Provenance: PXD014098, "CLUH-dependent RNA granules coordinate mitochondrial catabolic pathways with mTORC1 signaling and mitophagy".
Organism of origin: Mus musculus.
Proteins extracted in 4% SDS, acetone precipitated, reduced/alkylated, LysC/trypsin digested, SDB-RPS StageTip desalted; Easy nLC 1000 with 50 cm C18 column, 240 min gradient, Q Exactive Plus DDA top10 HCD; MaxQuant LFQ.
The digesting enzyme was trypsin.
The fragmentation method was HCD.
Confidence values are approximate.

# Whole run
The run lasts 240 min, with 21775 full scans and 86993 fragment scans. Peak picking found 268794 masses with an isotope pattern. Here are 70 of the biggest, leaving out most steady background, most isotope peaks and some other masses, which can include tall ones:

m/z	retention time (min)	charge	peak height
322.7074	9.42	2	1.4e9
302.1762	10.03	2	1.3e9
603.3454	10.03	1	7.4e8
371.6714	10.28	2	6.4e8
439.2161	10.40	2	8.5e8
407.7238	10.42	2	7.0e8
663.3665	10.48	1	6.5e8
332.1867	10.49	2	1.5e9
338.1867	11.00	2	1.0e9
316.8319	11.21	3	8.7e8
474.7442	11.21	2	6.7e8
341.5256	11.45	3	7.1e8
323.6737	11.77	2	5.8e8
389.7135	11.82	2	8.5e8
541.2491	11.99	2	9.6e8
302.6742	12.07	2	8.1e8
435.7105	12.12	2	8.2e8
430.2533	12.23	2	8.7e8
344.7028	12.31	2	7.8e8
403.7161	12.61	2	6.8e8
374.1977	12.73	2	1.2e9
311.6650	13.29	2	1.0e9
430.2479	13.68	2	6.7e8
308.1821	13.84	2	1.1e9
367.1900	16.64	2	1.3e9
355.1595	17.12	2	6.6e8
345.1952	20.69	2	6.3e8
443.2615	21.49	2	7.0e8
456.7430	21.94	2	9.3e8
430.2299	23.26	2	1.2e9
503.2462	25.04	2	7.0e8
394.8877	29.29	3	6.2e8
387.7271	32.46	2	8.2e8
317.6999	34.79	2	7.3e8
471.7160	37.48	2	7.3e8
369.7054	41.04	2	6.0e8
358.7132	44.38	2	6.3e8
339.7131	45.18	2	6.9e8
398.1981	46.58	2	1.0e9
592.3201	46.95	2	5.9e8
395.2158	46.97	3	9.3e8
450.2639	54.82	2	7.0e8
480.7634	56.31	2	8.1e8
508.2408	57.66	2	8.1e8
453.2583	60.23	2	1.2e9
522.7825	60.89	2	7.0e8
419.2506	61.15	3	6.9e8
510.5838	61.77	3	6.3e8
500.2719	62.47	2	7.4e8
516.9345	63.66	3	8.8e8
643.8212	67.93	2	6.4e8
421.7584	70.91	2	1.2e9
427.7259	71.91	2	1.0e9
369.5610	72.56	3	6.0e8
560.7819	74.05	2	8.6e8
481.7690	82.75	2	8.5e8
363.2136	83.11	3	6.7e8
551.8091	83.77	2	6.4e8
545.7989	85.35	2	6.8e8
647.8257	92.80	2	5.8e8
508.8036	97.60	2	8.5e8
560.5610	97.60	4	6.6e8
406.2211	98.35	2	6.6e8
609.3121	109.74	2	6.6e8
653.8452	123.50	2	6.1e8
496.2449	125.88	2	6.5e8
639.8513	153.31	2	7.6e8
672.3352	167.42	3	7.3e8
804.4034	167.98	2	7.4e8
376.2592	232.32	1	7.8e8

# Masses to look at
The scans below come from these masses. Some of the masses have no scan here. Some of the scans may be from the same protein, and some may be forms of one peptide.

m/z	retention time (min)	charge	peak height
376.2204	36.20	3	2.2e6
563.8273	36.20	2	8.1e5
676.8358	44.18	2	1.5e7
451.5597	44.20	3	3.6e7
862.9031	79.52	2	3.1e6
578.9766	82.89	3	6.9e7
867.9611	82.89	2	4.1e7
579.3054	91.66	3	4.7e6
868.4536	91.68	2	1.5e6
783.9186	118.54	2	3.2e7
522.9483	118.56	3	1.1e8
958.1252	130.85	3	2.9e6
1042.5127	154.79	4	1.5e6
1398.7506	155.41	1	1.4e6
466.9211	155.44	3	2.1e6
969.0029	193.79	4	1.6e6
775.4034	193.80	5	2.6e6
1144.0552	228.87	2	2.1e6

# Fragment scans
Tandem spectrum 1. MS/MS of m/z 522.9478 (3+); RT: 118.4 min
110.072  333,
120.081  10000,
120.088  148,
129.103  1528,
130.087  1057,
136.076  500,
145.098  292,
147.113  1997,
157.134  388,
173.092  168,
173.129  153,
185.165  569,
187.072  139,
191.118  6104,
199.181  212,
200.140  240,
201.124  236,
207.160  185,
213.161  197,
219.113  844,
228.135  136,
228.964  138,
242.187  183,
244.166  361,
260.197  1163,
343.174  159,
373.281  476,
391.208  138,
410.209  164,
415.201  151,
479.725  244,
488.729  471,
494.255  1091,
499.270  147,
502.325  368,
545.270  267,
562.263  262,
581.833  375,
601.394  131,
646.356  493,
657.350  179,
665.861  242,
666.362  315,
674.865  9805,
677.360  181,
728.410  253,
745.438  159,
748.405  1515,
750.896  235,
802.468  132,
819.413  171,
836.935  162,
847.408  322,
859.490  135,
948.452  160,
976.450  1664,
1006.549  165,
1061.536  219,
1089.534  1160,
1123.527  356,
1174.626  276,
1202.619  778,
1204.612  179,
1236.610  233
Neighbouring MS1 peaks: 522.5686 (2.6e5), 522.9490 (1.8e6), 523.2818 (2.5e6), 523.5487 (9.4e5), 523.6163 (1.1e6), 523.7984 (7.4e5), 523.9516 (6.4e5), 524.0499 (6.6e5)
Call: AFGERFGGGSVELLK (prob. 99%)
Identified fragments: 120.08 -> Imm-F, 129.10 -> y1-H2O, 130.09 -> y1-NH3, 147.11 -> y1, 187.07 -> GE internal, 191.12 -> a2, 219.11 -> b2, 242.19 -> y2-H2O, 260.20 -> y2, 343.17 -> GER internal, 373.28 -> y3, 499.27 -> y14(3+), 502.33 -> y4, 581.83 -> y11(2+), 601.39 -> y5, 646.36 -> y12(2+), 665.86 -> y13-H2O(2+), 666.36 -> y13-H2O(2+) iso1, 674.87 -> y13(2+), 748.41 -> y14(2+), 802.47 -> y8, 859.49 -> y9, 1006.55 -> y10

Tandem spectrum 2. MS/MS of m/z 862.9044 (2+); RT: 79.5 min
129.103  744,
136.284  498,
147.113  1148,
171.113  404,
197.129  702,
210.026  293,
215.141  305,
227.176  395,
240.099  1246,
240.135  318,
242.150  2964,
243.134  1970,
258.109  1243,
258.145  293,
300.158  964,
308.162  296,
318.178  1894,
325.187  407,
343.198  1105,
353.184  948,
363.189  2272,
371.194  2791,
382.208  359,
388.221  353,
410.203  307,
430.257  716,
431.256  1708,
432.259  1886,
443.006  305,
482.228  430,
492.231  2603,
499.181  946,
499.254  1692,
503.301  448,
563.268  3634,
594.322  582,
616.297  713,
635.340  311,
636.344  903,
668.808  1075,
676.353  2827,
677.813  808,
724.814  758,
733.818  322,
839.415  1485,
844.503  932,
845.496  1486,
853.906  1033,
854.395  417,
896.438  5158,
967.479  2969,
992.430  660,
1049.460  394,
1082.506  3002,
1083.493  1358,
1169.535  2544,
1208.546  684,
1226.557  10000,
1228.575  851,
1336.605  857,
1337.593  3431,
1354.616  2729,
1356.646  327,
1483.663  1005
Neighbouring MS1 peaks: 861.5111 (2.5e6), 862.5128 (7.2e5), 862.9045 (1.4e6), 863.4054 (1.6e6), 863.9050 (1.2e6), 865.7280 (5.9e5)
Call: AGLEQGSDAGYLAESQ[Deamidated]K (prob. 98%)
Identified fragments: 129.10 -> y1-H2O, 147.11 -> y1, 171.11 -> GL internal, 215.14 -> LE-CO internal, 240.10 -> EQ-H2O internal, 242.15 -> b3, 243.13 -> LE internal, 258.11 -> EQ internal, 258.15 -> y2-H2O, 300.16 -> GLE internal, 343.20 -> a4, 353.18 -> b4-H2O, 363.19 -> y3, 371.19 -> b4, 482.23 -> b5-NH3, 492.23 -> y4, 499.25 -> b5, 563.27 -> y5, 668.81 -> y13-H2O(2+), 676.35 -> y6, 677.81 -> y13(2+), 733.82 -> y14-NH3(2+), 839.42 -> y7, 853.91 -> precursor-H2O(2+), 854.40 -> precursor-NH3(2+), 896.44 -> y8, 967.48 -> y9, 1049.46 -> b11, 1082.51 -> y10, 1169.54 -> y11, 1208.55 -> y12-H2O, 1226.56 -> y12, 1336.61 -> y13-H2O, 1337.59 -> y13-NH3, 1354.62 -> y13, 1483.66 -> y14

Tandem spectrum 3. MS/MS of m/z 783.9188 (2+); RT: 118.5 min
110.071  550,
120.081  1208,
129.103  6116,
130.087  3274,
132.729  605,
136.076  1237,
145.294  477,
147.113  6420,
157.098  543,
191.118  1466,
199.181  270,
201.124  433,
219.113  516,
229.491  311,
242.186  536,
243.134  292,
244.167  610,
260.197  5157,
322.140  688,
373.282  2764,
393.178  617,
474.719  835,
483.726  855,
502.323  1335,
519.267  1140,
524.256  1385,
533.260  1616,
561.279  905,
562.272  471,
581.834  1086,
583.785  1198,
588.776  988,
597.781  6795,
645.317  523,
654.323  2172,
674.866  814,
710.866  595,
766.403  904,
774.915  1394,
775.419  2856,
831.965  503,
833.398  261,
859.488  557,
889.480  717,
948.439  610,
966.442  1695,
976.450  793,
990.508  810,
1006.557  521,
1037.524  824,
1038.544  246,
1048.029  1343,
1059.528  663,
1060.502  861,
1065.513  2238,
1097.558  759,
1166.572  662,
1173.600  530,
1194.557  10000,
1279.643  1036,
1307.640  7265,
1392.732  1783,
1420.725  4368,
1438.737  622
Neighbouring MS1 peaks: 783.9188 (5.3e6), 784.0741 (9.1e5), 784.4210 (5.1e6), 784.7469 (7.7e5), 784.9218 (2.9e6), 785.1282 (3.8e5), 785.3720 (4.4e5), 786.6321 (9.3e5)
The same neutral mass as scan 1, in a different charge state and at about the same time. Shared peaks include that scan's y1, y2, y3, y4, y9, y10, y11(2+) and y13(2+).
Call: AFGERFGGGSVELLK (prob. 99%)
Identified fragments: 120.08 -> Imm-F, 129.10 -> y1-H2O, 130.09 -> y1-NH3, 147.11 -> y1, 191.12 -> a2, 219.11 -> b2, 242.19 -> y2-H2O, 243.13 -> EL internal, 260.20 -> y2, 373.28 -> y3, 474.72 -> b10-H2O(2+), 483.73 -> b10(2+), 502.32 -> y4, 524.26 -> b11-H2O(2+), 533.26 -> b11(2+), 561.28 -> b5, 581.83 -> y11(2+), 588.78 -> b12-H2O(2+), 597.78 -> b12(2+), 645.32 -> b13-H2O(2+), 654.32 -> b13(2+), 674.87 -> y13(2+), 710.87 -> b14(2+), 774.92 -> precursor-H2O(2+), 859.49 -> y9, 948.44 -> b10-H2O, 966.44 -> b10, 1006.56 -> y10, 1037.52 -> a11, 1065.51 -> b11, 1194.56 -> b12, 1279.64 -> a13, 1307.64 -> b13, 1392.73 -> a14, 1420.73 -> b14

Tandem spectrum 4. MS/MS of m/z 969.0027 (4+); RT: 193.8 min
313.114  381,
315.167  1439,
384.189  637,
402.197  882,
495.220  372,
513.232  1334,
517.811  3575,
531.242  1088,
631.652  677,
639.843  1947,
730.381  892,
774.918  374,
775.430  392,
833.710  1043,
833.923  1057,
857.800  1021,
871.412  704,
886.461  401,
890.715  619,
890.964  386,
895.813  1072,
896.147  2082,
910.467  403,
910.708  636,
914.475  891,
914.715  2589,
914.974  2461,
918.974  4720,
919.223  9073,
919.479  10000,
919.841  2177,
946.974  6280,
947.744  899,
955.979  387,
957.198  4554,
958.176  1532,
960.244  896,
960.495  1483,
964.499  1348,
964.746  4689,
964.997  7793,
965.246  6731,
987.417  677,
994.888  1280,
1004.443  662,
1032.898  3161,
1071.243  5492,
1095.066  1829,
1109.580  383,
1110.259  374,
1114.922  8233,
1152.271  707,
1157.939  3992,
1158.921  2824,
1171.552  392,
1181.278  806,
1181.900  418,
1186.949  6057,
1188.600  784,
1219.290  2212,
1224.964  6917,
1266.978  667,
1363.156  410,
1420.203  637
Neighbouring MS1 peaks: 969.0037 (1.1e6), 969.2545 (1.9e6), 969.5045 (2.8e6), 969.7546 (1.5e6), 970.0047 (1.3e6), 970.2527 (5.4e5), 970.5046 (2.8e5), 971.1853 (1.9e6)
Call: SLNSEMDNILANLRLPAKPEVSSDEDVQYRVITR (prob. 90%)
Identified fragments: 315.17 -> b3, 384.19 -> b4-H2O, 402.20 -> b4, 513.23 -> b5-H2O, 517.81 -> y8(2+), 531.24 -> b5, 631.65 -> y16(3+), 639.84 -> y10(2+), 730.38 -> y19(3+), 833.92 -> y14(2+), 857.80 -> y22(3+), 895.81 -> y23(3+), 896.15 -> y23(3+) iso1, 918.97 -> y32(4+), 919.22 -> y32(4+) iso1, 919.48 -> y32(4+) iso2, 946.97 -> y16(2+), 957.20 -> y25(3+), 964.50 -> precursor-H2O(4+), 964.75 -> precursor-NH3(4+), 965.00 -> precursor-NH3(4+) iso1, 965.25 -> precursor-NH3(4+) iso2, 987.42 -> b9-NH3, 994.89 -> y26(3+), 1004.44 -> b9, 1032.90 -> y27(3+), 1071.24 -> y28(3+), 1095.07 -> y19(2+), 1114.92 -> y29(3+), 1157.94 -> y30(3+), 1186.95 -> y31(3+), 1224.96 -> y32(3+), 1420.20 -> b26(2+)

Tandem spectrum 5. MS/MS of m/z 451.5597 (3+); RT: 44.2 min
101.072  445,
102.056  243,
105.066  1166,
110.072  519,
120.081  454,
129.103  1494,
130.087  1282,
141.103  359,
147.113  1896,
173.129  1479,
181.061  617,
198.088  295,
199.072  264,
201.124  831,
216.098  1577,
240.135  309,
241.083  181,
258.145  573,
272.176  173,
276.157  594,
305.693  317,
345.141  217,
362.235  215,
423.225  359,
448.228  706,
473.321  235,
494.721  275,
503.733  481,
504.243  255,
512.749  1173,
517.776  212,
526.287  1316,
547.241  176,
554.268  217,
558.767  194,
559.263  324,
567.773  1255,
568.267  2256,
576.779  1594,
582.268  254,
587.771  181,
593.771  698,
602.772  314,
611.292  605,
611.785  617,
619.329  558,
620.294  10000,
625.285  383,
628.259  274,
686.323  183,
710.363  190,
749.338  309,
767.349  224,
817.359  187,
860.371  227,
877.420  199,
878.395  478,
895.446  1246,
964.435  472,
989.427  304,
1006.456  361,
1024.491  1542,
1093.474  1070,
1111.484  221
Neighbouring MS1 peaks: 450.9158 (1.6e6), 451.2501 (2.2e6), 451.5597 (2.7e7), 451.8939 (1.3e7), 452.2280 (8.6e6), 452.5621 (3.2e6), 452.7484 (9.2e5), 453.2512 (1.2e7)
Call: ISQEGQRMFEK (prob. 99%)
Identified fragments: 101.07 -> Imm-Q, 102.06 -> Imm-E, 120.08 -> Imm-F, 129.10 -> y1-H2O, 130.09 -> y1-NH3, 147.11 -> y1, 173.13 -> a2, 198.09 -> SQ-H2O internal, 201.12 -> b2, 216.10 -> SQ internal, 258.15 -> y2-H2O, 276.16 -> y2, 345.14 -> SQE internal, 423.23 -> y3, 448.23 -> y7(2+), 512.75 -> y8(2+), 554.27 -> y4, 567.77 -> y9-H2O(2+), 568.27 -> y9-NH3(2+), 576.78 -> y9(2+), 611.29 -> y10-H2O(2+), 611.79 -> y10-NH3(2+), 620.29 -> y10(2+), 710.36 -> y5, 895.45 -> y7, 1024.49 -> y8

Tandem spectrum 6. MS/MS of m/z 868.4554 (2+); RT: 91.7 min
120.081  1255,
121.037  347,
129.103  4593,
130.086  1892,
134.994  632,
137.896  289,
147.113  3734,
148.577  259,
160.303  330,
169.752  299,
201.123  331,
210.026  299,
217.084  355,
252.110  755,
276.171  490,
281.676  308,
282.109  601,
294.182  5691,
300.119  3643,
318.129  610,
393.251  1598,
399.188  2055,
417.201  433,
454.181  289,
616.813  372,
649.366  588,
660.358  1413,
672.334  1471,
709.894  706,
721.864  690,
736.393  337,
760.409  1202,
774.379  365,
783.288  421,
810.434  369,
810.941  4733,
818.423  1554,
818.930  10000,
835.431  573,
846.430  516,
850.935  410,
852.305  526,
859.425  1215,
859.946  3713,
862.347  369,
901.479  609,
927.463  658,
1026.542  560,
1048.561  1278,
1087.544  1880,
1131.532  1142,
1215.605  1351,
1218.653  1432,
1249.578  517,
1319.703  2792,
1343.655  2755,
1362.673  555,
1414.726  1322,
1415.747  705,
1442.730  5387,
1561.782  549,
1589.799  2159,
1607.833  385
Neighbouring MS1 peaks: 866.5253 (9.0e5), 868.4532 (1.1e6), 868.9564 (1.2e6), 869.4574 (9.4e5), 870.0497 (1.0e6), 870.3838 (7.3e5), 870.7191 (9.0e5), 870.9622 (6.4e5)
Call: DTTVTGLGRGQ[Deamidated]QQVFK (prob. 98%)
Identified fragments: 120.08 -> Imm-F, 129.10 -> y1-H2O, 130.09 -> y1-NH3, 147.11 -> y1, 201.12 -> TV internal, 217.08 -> b2, 276.17 -> y2-H2O, 294.18 -> y2, 300.12 -> b3-H2O, 318.13 -> b3, 393.25 -> y3, 399.19 -> b4-H2O, 417.20 -> b4, 649.37 -> y5, 660.36 -> y12(2+), 672.33 -> b13(2+), 709.89 -> y13(2+), 721.86 -> b14(2+), 760.41 -> y14(2+), 810.94 -> y15(2+), 835.43 -> y7, 859.95 -> precursor-NH3(2+), 901.48 -> b9, 1048.56 -> y9, 1087.54 -> b11, 1215.61 -> b12, 1218.65 -> y11, 1319.70 -> y12, 1343.66 -> b13, 1414.73 -> a14, 1442.73 -> b14, 1589.80 -> b15

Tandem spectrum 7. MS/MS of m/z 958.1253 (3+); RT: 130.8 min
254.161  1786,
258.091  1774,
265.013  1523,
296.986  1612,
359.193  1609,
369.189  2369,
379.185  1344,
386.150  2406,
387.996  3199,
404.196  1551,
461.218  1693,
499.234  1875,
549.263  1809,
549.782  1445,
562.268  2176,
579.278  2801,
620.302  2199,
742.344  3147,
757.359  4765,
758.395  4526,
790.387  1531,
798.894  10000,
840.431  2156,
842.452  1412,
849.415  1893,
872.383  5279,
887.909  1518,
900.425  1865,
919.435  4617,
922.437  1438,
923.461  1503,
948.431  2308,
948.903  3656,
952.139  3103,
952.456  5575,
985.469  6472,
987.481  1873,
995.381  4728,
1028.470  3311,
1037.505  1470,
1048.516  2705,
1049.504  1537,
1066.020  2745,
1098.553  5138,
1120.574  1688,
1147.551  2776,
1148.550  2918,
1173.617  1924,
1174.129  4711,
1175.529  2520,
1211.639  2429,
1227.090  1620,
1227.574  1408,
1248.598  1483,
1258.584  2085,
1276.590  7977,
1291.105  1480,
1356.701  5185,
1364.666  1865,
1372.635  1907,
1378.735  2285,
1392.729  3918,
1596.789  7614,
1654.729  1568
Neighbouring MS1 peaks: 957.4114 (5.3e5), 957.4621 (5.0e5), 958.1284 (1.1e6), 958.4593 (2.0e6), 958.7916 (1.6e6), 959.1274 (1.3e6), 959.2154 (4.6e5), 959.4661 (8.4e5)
Call: KYESAYGTQFTPC[Carbamidomethyl]QLLLDHANNSSK (prob. 99%)
Identified fragments: 258.09 -> PC[Carbamidomethyl] internal, 379.19 -> y7(2+), 386.15 -> PC[Carbamidomethyl]Q internal, 499.23 -> PC[Carbamidomethyl]QL internal, 549.26 -> y5, 549.78 -> y10(2+), 579.28 -> b5, 620.30 -> y6, 742.34 -> b6, 757.36 -> y7, 790.39 -> y14-NH3(2+), 798.89 -> y14(2+), 849.42 -> y15(2+), 872.38 -> y8, 887.91 -> b15(2+), 952.46 -> precursor-NH3(3+), 985.47 -> y9, 1028.47 -> b9, 1037.51 -> y18(2+), 1049.50 -> b18-H2O(2+), 1066.02 -> y19(2+), 1098.55 -> y10, 1147.55 -> y20(2+), 1175.53 -> b10, 1211.64 -> y11, 1248.60 -> a11, 1258.58 -> b11-H2O, 1276.59 -> b11, 1291.11 -> y23(2+), 1372.64 -> y24(2+), 1596.79 -> y14

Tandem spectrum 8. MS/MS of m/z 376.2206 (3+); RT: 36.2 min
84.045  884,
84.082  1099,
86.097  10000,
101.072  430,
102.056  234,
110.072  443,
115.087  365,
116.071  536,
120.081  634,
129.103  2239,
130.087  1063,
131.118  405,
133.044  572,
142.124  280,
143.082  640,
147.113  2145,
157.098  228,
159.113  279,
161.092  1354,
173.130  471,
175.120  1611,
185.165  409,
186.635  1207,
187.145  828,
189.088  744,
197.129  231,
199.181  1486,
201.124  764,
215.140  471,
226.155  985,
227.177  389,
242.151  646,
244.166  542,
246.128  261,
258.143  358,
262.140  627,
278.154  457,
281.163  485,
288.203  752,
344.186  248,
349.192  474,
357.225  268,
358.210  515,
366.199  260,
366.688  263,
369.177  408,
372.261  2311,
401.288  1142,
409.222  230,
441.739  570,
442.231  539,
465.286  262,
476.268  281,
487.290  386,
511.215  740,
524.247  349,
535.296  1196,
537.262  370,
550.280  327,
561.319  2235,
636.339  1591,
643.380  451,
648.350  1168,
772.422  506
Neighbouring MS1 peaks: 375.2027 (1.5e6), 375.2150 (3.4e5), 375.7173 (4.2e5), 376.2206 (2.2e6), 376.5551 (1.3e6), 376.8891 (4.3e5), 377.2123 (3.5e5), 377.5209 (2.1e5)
Call: ILQEGVDPKK (prob. 99%)
Identified fragments: 84.05 -> Imm-E-H2O, 84.08 -> Imm-K-NH3, 86.10 -> Imm-L/I, 101.07 -> Imm-Q, 102.06 -> Imm-E, 129.10 -> y1-H2O, 130.09 -> y1-NH3, 147.11 -> y1, 186.64 -> y3(2+), 199.18 -> a2, 227.18 -> b2, 369.18 -> GVDP internal, 372.26 -> y3, 441.74 -> y8-H2O(2+), 442.23 -> y8-NH3(2+), 487.29 -> y4, 643.38 -> y6, 772.42 -> y7

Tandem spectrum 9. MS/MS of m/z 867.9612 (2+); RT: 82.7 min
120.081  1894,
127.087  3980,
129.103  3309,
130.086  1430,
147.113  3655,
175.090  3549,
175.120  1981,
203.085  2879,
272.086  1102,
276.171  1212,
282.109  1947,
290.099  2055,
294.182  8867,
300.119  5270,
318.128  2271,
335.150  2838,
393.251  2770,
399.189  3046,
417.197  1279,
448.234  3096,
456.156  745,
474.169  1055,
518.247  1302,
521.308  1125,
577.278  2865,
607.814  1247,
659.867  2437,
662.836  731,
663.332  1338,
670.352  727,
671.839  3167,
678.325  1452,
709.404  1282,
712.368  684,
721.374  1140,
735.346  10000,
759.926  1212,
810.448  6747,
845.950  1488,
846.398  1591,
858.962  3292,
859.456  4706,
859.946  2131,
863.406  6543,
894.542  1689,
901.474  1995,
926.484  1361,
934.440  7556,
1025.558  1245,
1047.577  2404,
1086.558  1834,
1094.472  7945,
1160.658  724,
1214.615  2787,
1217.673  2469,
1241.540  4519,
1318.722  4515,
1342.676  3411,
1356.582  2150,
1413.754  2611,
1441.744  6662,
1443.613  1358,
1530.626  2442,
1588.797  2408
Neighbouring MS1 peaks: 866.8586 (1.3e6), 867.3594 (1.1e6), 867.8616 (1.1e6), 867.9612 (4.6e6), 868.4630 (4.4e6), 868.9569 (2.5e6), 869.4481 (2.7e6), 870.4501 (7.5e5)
Compared with scan 6, this peptide measures about 0.99 Da lighter. Recurring here: that scan's b3, b4, b9, y1, y2 and y3. Moved by the same mass, divided by the ion's charge: that scan's b11 to 1086.56, b12 to 1214.62, b13 to 1342.68, b13(2+) to 671.84, b14 to 1441.74.
Call: DTTVTGLGRGQQQVFK (prob. 99%)
Identified fragments: 120.08 -> Imm-F, 129.10 -> y1-H2O, 130.09 -> y1-NH3, 147.11 -> y1, 276.17 -> y2-H2O, 294.18 -> y2, 300.12 -> b3-H2O, 318.13 -> b3, 393.25 -> y3, 399.19 -> b4-H2O, 417.20 -> b4, 518.25 -> b5, 521.31 -> y4, 607.81 -> b12(2+), 659.87 -> y12(2+), 662.84 -> b13-H2O(2+), 663.33 -> b13-NH3(2+), 671.84 -> b13(2+), 709.40 -> y13(2+), 712.37 -> b14-H2O(2+), 721.37 -> b14(2+), 759.93 -> y14(2+), 810.45 -> y15(2+), 858.96 -> precursor-H2O(2+), 859.46 -> precursor-NH3(2+), 901.47 -> b9, 1047.58 -> y9, 1086.56 -> b11, 1160.66 -> y10, 1214.62 -> b12, 1217.67 -> y11, 1318.72 -> y12, 1342.68 -> b13, 1413.75 -> a14, 1441.74 -> b14, 1588.80 -> b15

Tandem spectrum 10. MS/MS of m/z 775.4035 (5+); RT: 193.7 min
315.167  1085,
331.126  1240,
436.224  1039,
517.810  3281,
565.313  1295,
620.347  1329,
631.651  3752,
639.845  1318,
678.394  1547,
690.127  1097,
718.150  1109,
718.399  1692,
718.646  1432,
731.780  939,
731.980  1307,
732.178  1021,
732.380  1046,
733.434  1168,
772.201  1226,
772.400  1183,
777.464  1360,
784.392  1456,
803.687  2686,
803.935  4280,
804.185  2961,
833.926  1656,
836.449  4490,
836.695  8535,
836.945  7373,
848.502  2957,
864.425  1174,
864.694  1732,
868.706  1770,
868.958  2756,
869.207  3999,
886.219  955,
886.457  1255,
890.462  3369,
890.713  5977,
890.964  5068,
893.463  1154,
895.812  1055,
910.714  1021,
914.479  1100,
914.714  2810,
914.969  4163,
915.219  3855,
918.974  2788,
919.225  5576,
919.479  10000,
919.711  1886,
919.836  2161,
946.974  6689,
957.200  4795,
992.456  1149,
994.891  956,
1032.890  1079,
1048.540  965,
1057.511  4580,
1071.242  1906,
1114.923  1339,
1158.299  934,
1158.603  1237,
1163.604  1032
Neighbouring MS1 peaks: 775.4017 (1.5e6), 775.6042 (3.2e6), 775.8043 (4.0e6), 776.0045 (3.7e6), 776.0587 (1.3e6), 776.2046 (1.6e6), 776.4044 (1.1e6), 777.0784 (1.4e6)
Same neutral mass as scan 4, in a different charge state and at about the same time. Recurring here: scan 4's y14(2+), y16(2+), y16(3+), y23(3+), y25(3+), y26(3+), y28(3+) and y29(3+).
Call: SLNSEMDNILANLRLPAKPEVSSDEDVQYRVITR (prob. 90%)
Identified fragments: 315.17 -> b3, 331.13 -> NSE internal, 517.81 -> y8(2+), 631.65 -> y16(3+), 639.85 -> y10(2+), 784.39 -> y13(2+), 833.93 -> y14(2+), 895.81 -> y23(3+), 946.97 -> y16(2+), 957.20 -> y25(3+), 994.89 -> y26(3+), 1071.24 -> y28(3+), 1114.92 -> y29(3+)

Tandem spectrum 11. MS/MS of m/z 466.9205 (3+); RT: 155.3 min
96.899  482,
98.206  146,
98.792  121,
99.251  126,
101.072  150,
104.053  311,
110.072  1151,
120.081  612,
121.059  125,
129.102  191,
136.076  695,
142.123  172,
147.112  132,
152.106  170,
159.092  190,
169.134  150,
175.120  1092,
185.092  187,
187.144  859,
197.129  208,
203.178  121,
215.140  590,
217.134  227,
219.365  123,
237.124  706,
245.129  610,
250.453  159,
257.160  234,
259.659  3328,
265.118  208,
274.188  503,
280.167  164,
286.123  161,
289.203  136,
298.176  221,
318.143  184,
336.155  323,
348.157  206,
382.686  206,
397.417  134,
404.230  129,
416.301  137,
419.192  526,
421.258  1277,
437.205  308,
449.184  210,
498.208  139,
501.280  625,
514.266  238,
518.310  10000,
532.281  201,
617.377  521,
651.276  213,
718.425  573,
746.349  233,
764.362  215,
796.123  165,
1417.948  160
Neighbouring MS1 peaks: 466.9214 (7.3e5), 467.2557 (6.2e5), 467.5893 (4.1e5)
Call: LTTYAMTVPFVR (prob. 99%)
Identified fragments: 104.05 -> Imm-M, 120.08 -> Imm-F, 136.08 -> Imm-Y, 175.12 -> y1, 187.14 -> a2, 197.13 -> b2-H2O, 215.14 -> b2, 217.13 -> PF-CO internal, 237.12 -> TY-CO internal, 245.13 -> PF internal, 257.16 -> y2-NH3, 259.66 -> y4(2+), 265.12 -> TY internal, 274.19 -> y2, 298.18 -> b3-H2O, 318.14 -> TYA-H2O internal, 336.16 -> TYA internal, 404.23 -> y3-NH3, 421.26 -> y3, 437.21 -> TTYA internal, 501.28 -> y4-NH3, 518.31 -> y4, 532.28 -> b5-H2O, 617.38 -> y5, 718.43 -> y6, 764.36 -> b7-H2O

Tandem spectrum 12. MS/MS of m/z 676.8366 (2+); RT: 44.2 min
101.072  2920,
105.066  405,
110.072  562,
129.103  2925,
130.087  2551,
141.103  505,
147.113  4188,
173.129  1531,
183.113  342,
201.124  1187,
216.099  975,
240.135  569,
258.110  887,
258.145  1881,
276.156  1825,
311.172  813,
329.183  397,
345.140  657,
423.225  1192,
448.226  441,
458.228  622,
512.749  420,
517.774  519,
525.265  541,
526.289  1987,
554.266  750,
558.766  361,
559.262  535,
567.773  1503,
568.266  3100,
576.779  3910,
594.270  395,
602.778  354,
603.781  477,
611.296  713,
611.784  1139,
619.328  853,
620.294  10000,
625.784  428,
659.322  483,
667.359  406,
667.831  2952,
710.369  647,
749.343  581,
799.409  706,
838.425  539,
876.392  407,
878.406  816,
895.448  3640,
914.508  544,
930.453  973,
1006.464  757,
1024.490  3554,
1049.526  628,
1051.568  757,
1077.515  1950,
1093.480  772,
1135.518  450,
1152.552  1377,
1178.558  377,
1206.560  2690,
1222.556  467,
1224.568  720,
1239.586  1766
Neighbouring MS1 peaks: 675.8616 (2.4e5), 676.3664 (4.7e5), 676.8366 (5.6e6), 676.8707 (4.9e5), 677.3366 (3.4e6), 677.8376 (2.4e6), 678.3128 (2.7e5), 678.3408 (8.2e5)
The same neutral mass as scan 5, in a different charge state and at about the same time. The peaks in common include that scan's y4, y5, y7, y7(2+), y8, y8(2+), y9(2+) and y10(2+).
Call: ISQEGQRMFEK (prob. 99%)
Identified fragments: 101.07 -> Imm-Q, 129.10 -> y1-H2O, 130.09 -> y1-NH3, 147.11 -> y1, 173.13 -> a2, 183.11 -> b2-H2O, 201.12 -> b2, 216.10 -> SQ internal, 258.11 -> QE internal, 258.15 -> y2-H2O, 276.16 -> y2, 311.17 -> b3-H2O, 329.18 -> b3, 345.14 -> SQE internal, 423.23 -> y3, 448.23 -> y7(2+), 458.23 -> b4, 512.75 -> y8(2+), 554.27 -> y4, 567.77 -> y9-H2O(2+), 568.27 -> y9-NH3(2+), 576.78 -> y9(2+), 603.78 -> b10(2+), 611.78 -> y10-NH3(2+), 620.29 -> y10(2+), 667.83 -> precursor-H2O(2+), 710.37 -> y5, 799.41 -> b7, 838.43 -> y6, 895.45 -> y7, 930.45 -> b8, 1024.49 -> y8, 1049.53 -> a9, 1077.52 -> b9, 1135.52 -> y9-NH3, 1152.55 -> y9, 1178.56 -> a10, 1206.56 -> b10, 1222.56 -> y10-NH3, 1239.59 -> y10

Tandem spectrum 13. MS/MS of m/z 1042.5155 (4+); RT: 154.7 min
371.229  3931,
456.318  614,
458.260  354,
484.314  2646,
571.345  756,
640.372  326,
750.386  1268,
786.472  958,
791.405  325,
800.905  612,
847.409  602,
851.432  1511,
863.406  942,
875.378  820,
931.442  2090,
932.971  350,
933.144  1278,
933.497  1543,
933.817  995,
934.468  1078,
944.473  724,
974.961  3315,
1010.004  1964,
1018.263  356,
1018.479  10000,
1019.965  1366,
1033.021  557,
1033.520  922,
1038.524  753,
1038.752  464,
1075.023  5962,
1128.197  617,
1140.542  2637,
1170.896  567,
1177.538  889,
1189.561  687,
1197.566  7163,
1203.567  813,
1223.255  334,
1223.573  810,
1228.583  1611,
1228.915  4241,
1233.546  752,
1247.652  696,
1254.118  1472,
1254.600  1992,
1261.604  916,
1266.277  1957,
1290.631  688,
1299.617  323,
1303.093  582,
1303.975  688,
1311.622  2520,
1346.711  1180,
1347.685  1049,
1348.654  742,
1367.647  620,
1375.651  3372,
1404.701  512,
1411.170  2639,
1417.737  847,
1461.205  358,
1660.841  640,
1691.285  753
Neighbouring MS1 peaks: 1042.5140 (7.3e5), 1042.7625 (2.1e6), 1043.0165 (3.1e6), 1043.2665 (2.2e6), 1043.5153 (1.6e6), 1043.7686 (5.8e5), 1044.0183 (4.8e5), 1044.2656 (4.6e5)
Call: SAVLISSKPGC[Carbamidomethyl]FVAGADINMLSSC[Carbamidomethyl]TTPQEATRISQEGQR (prob. 99%)
Identified fragments: 371.23 -> b4, 456.32 -> a5, 484.31 -> b5, 571.35 -> b6, 640.37 -> b7-H2O, 750.39 -> y13(2+), 786.47 -> b8, 800.91 -> y14(2+), 851.43 -> y15(2+), 931.44 -> y16(2+), 974.96 -> y17(2+), 1010.00 -> b20(2+), 1018.48 -> y18(2+), 1075.02 -> y19(2+), 1140.54 -> y20(2+), 1197.57 -> y21(2+), 1228.58 -> y34(3+), 1228.92 -> y34(3+) iso1, 1247.65 -> b12, 1254.12 -> y22(2+), 1266.28 -> y35(3+), 1303.09 -> y23-NH3(2+), 1303.98 -> y36(3+), 1311.62 -> y23(2+), 1346.71 -> b13, 1375.65 -> y25(2+), 1411.17 -> y26(2+), 1417.74 -> b14, 1660.84 -> b17, 1691.29 -> y31(2+)

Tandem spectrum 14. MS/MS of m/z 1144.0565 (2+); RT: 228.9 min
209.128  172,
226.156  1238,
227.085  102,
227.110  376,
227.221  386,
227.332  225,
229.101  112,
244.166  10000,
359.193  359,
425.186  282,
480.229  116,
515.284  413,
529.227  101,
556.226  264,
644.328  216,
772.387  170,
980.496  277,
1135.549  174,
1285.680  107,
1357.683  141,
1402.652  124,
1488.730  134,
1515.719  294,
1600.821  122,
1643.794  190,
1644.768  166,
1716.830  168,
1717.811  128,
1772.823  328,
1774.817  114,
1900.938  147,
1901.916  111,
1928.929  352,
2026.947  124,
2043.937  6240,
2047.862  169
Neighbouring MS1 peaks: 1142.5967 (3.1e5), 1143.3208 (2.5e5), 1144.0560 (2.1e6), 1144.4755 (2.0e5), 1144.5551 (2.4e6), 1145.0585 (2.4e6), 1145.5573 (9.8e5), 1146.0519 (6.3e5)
Call: C[Pyro-carbamidomethyl]LAPMMSEVMRILQEGVDPK (prob. 70%)
Identified fragments: 226.16 -> y2-H2O, 229.10 -> a2, 244.17 -> y2, 359.19 -> y3, 425.19 -> b4, 515.28 -> y5, 556.23 -> b5, 644.33 -> y6, 772.39 -> y7, 980.50 -> y17(2+), 1135.55 -> precursor-NH3(2+), 1285.68 -> y11, 1402.65 -> b12, 1515.72 -> b13, 1600.82 -> y14, 1643.79 -> b14, 1772.82 -> b15, 1928.93 -> b17, 2043.94 -> b18

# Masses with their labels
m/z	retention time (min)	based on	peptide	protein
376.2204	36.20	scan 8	ILQEGVDPKK	Hadha
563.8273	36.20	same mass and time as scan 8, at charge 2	ILQEGVDPKK	Hadha
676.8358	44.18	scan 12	ISQEGQRMFEK	Hadha
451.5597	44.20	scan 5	ISQEGQRMFEK	Hadha
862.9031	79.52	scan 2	AGLEQGSDAGYLAESQ[Deamidated]K	Hadha
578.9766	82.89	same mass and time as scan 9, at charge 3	DTTVTGLGRGQQQVFK	Hadha
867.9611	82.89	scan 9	DTTVTGLGRGQQQVFK	Hadha
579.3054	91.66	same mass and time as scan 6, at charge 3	DTTVTGLGRGQ[Deamidated]QQVFK	Hadha
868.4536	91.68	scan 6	DTTVTGLGRGQ[Deamidated]QQVFK	Hadha
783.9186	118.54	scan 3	AFGERFGGGSVELLK	Hadha
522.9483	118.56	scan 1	AFGERFGGGSVELLK	Hadha
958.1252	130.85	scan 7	KYESAYGTQFTPC[Carbamidomethyl]QLLLDHANNSSK	Hadha
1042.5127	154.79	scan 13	SAVLISSKPGC[Carbamidomethyl]FVAGADINMLSSC[Carbamidomethyl]TTPQEATRISQEGQR	Hadha
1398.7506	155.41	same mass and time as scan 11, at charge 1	LTTYAMTVPFVR	Hadha
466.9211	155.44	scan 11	LTTYAMTVPFVR	Hadha
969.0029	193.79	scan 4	SLNSEMDNILANLRLPAKPEVSSDEDVQYRVITR	Hadha
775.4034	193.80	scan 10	SLNSEMDNILANLRLPAKPEVSSDEDVQYRVITR	Hadha
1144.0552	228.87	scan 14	C[Pyro-carbamidomethyl]LAPMMSEVMRILQEGVDPK (uncertain)	Hadha, if the peptide is right

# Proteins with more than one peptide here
- Scans 1, 2, 3, 4, 5, 6, 7, 8, 9, 10, 11, 12 and 13: 9 peptides of Trifunctional enzyme subunit alpha, mitochondrial (Hadha, Q8BMS1). These scans cover residues 87-129, 268-279, 310-326, 391-406, 561-570, 606-620, 647-680 and 735-759 of its 763 residues. Scan 14 may belong here too.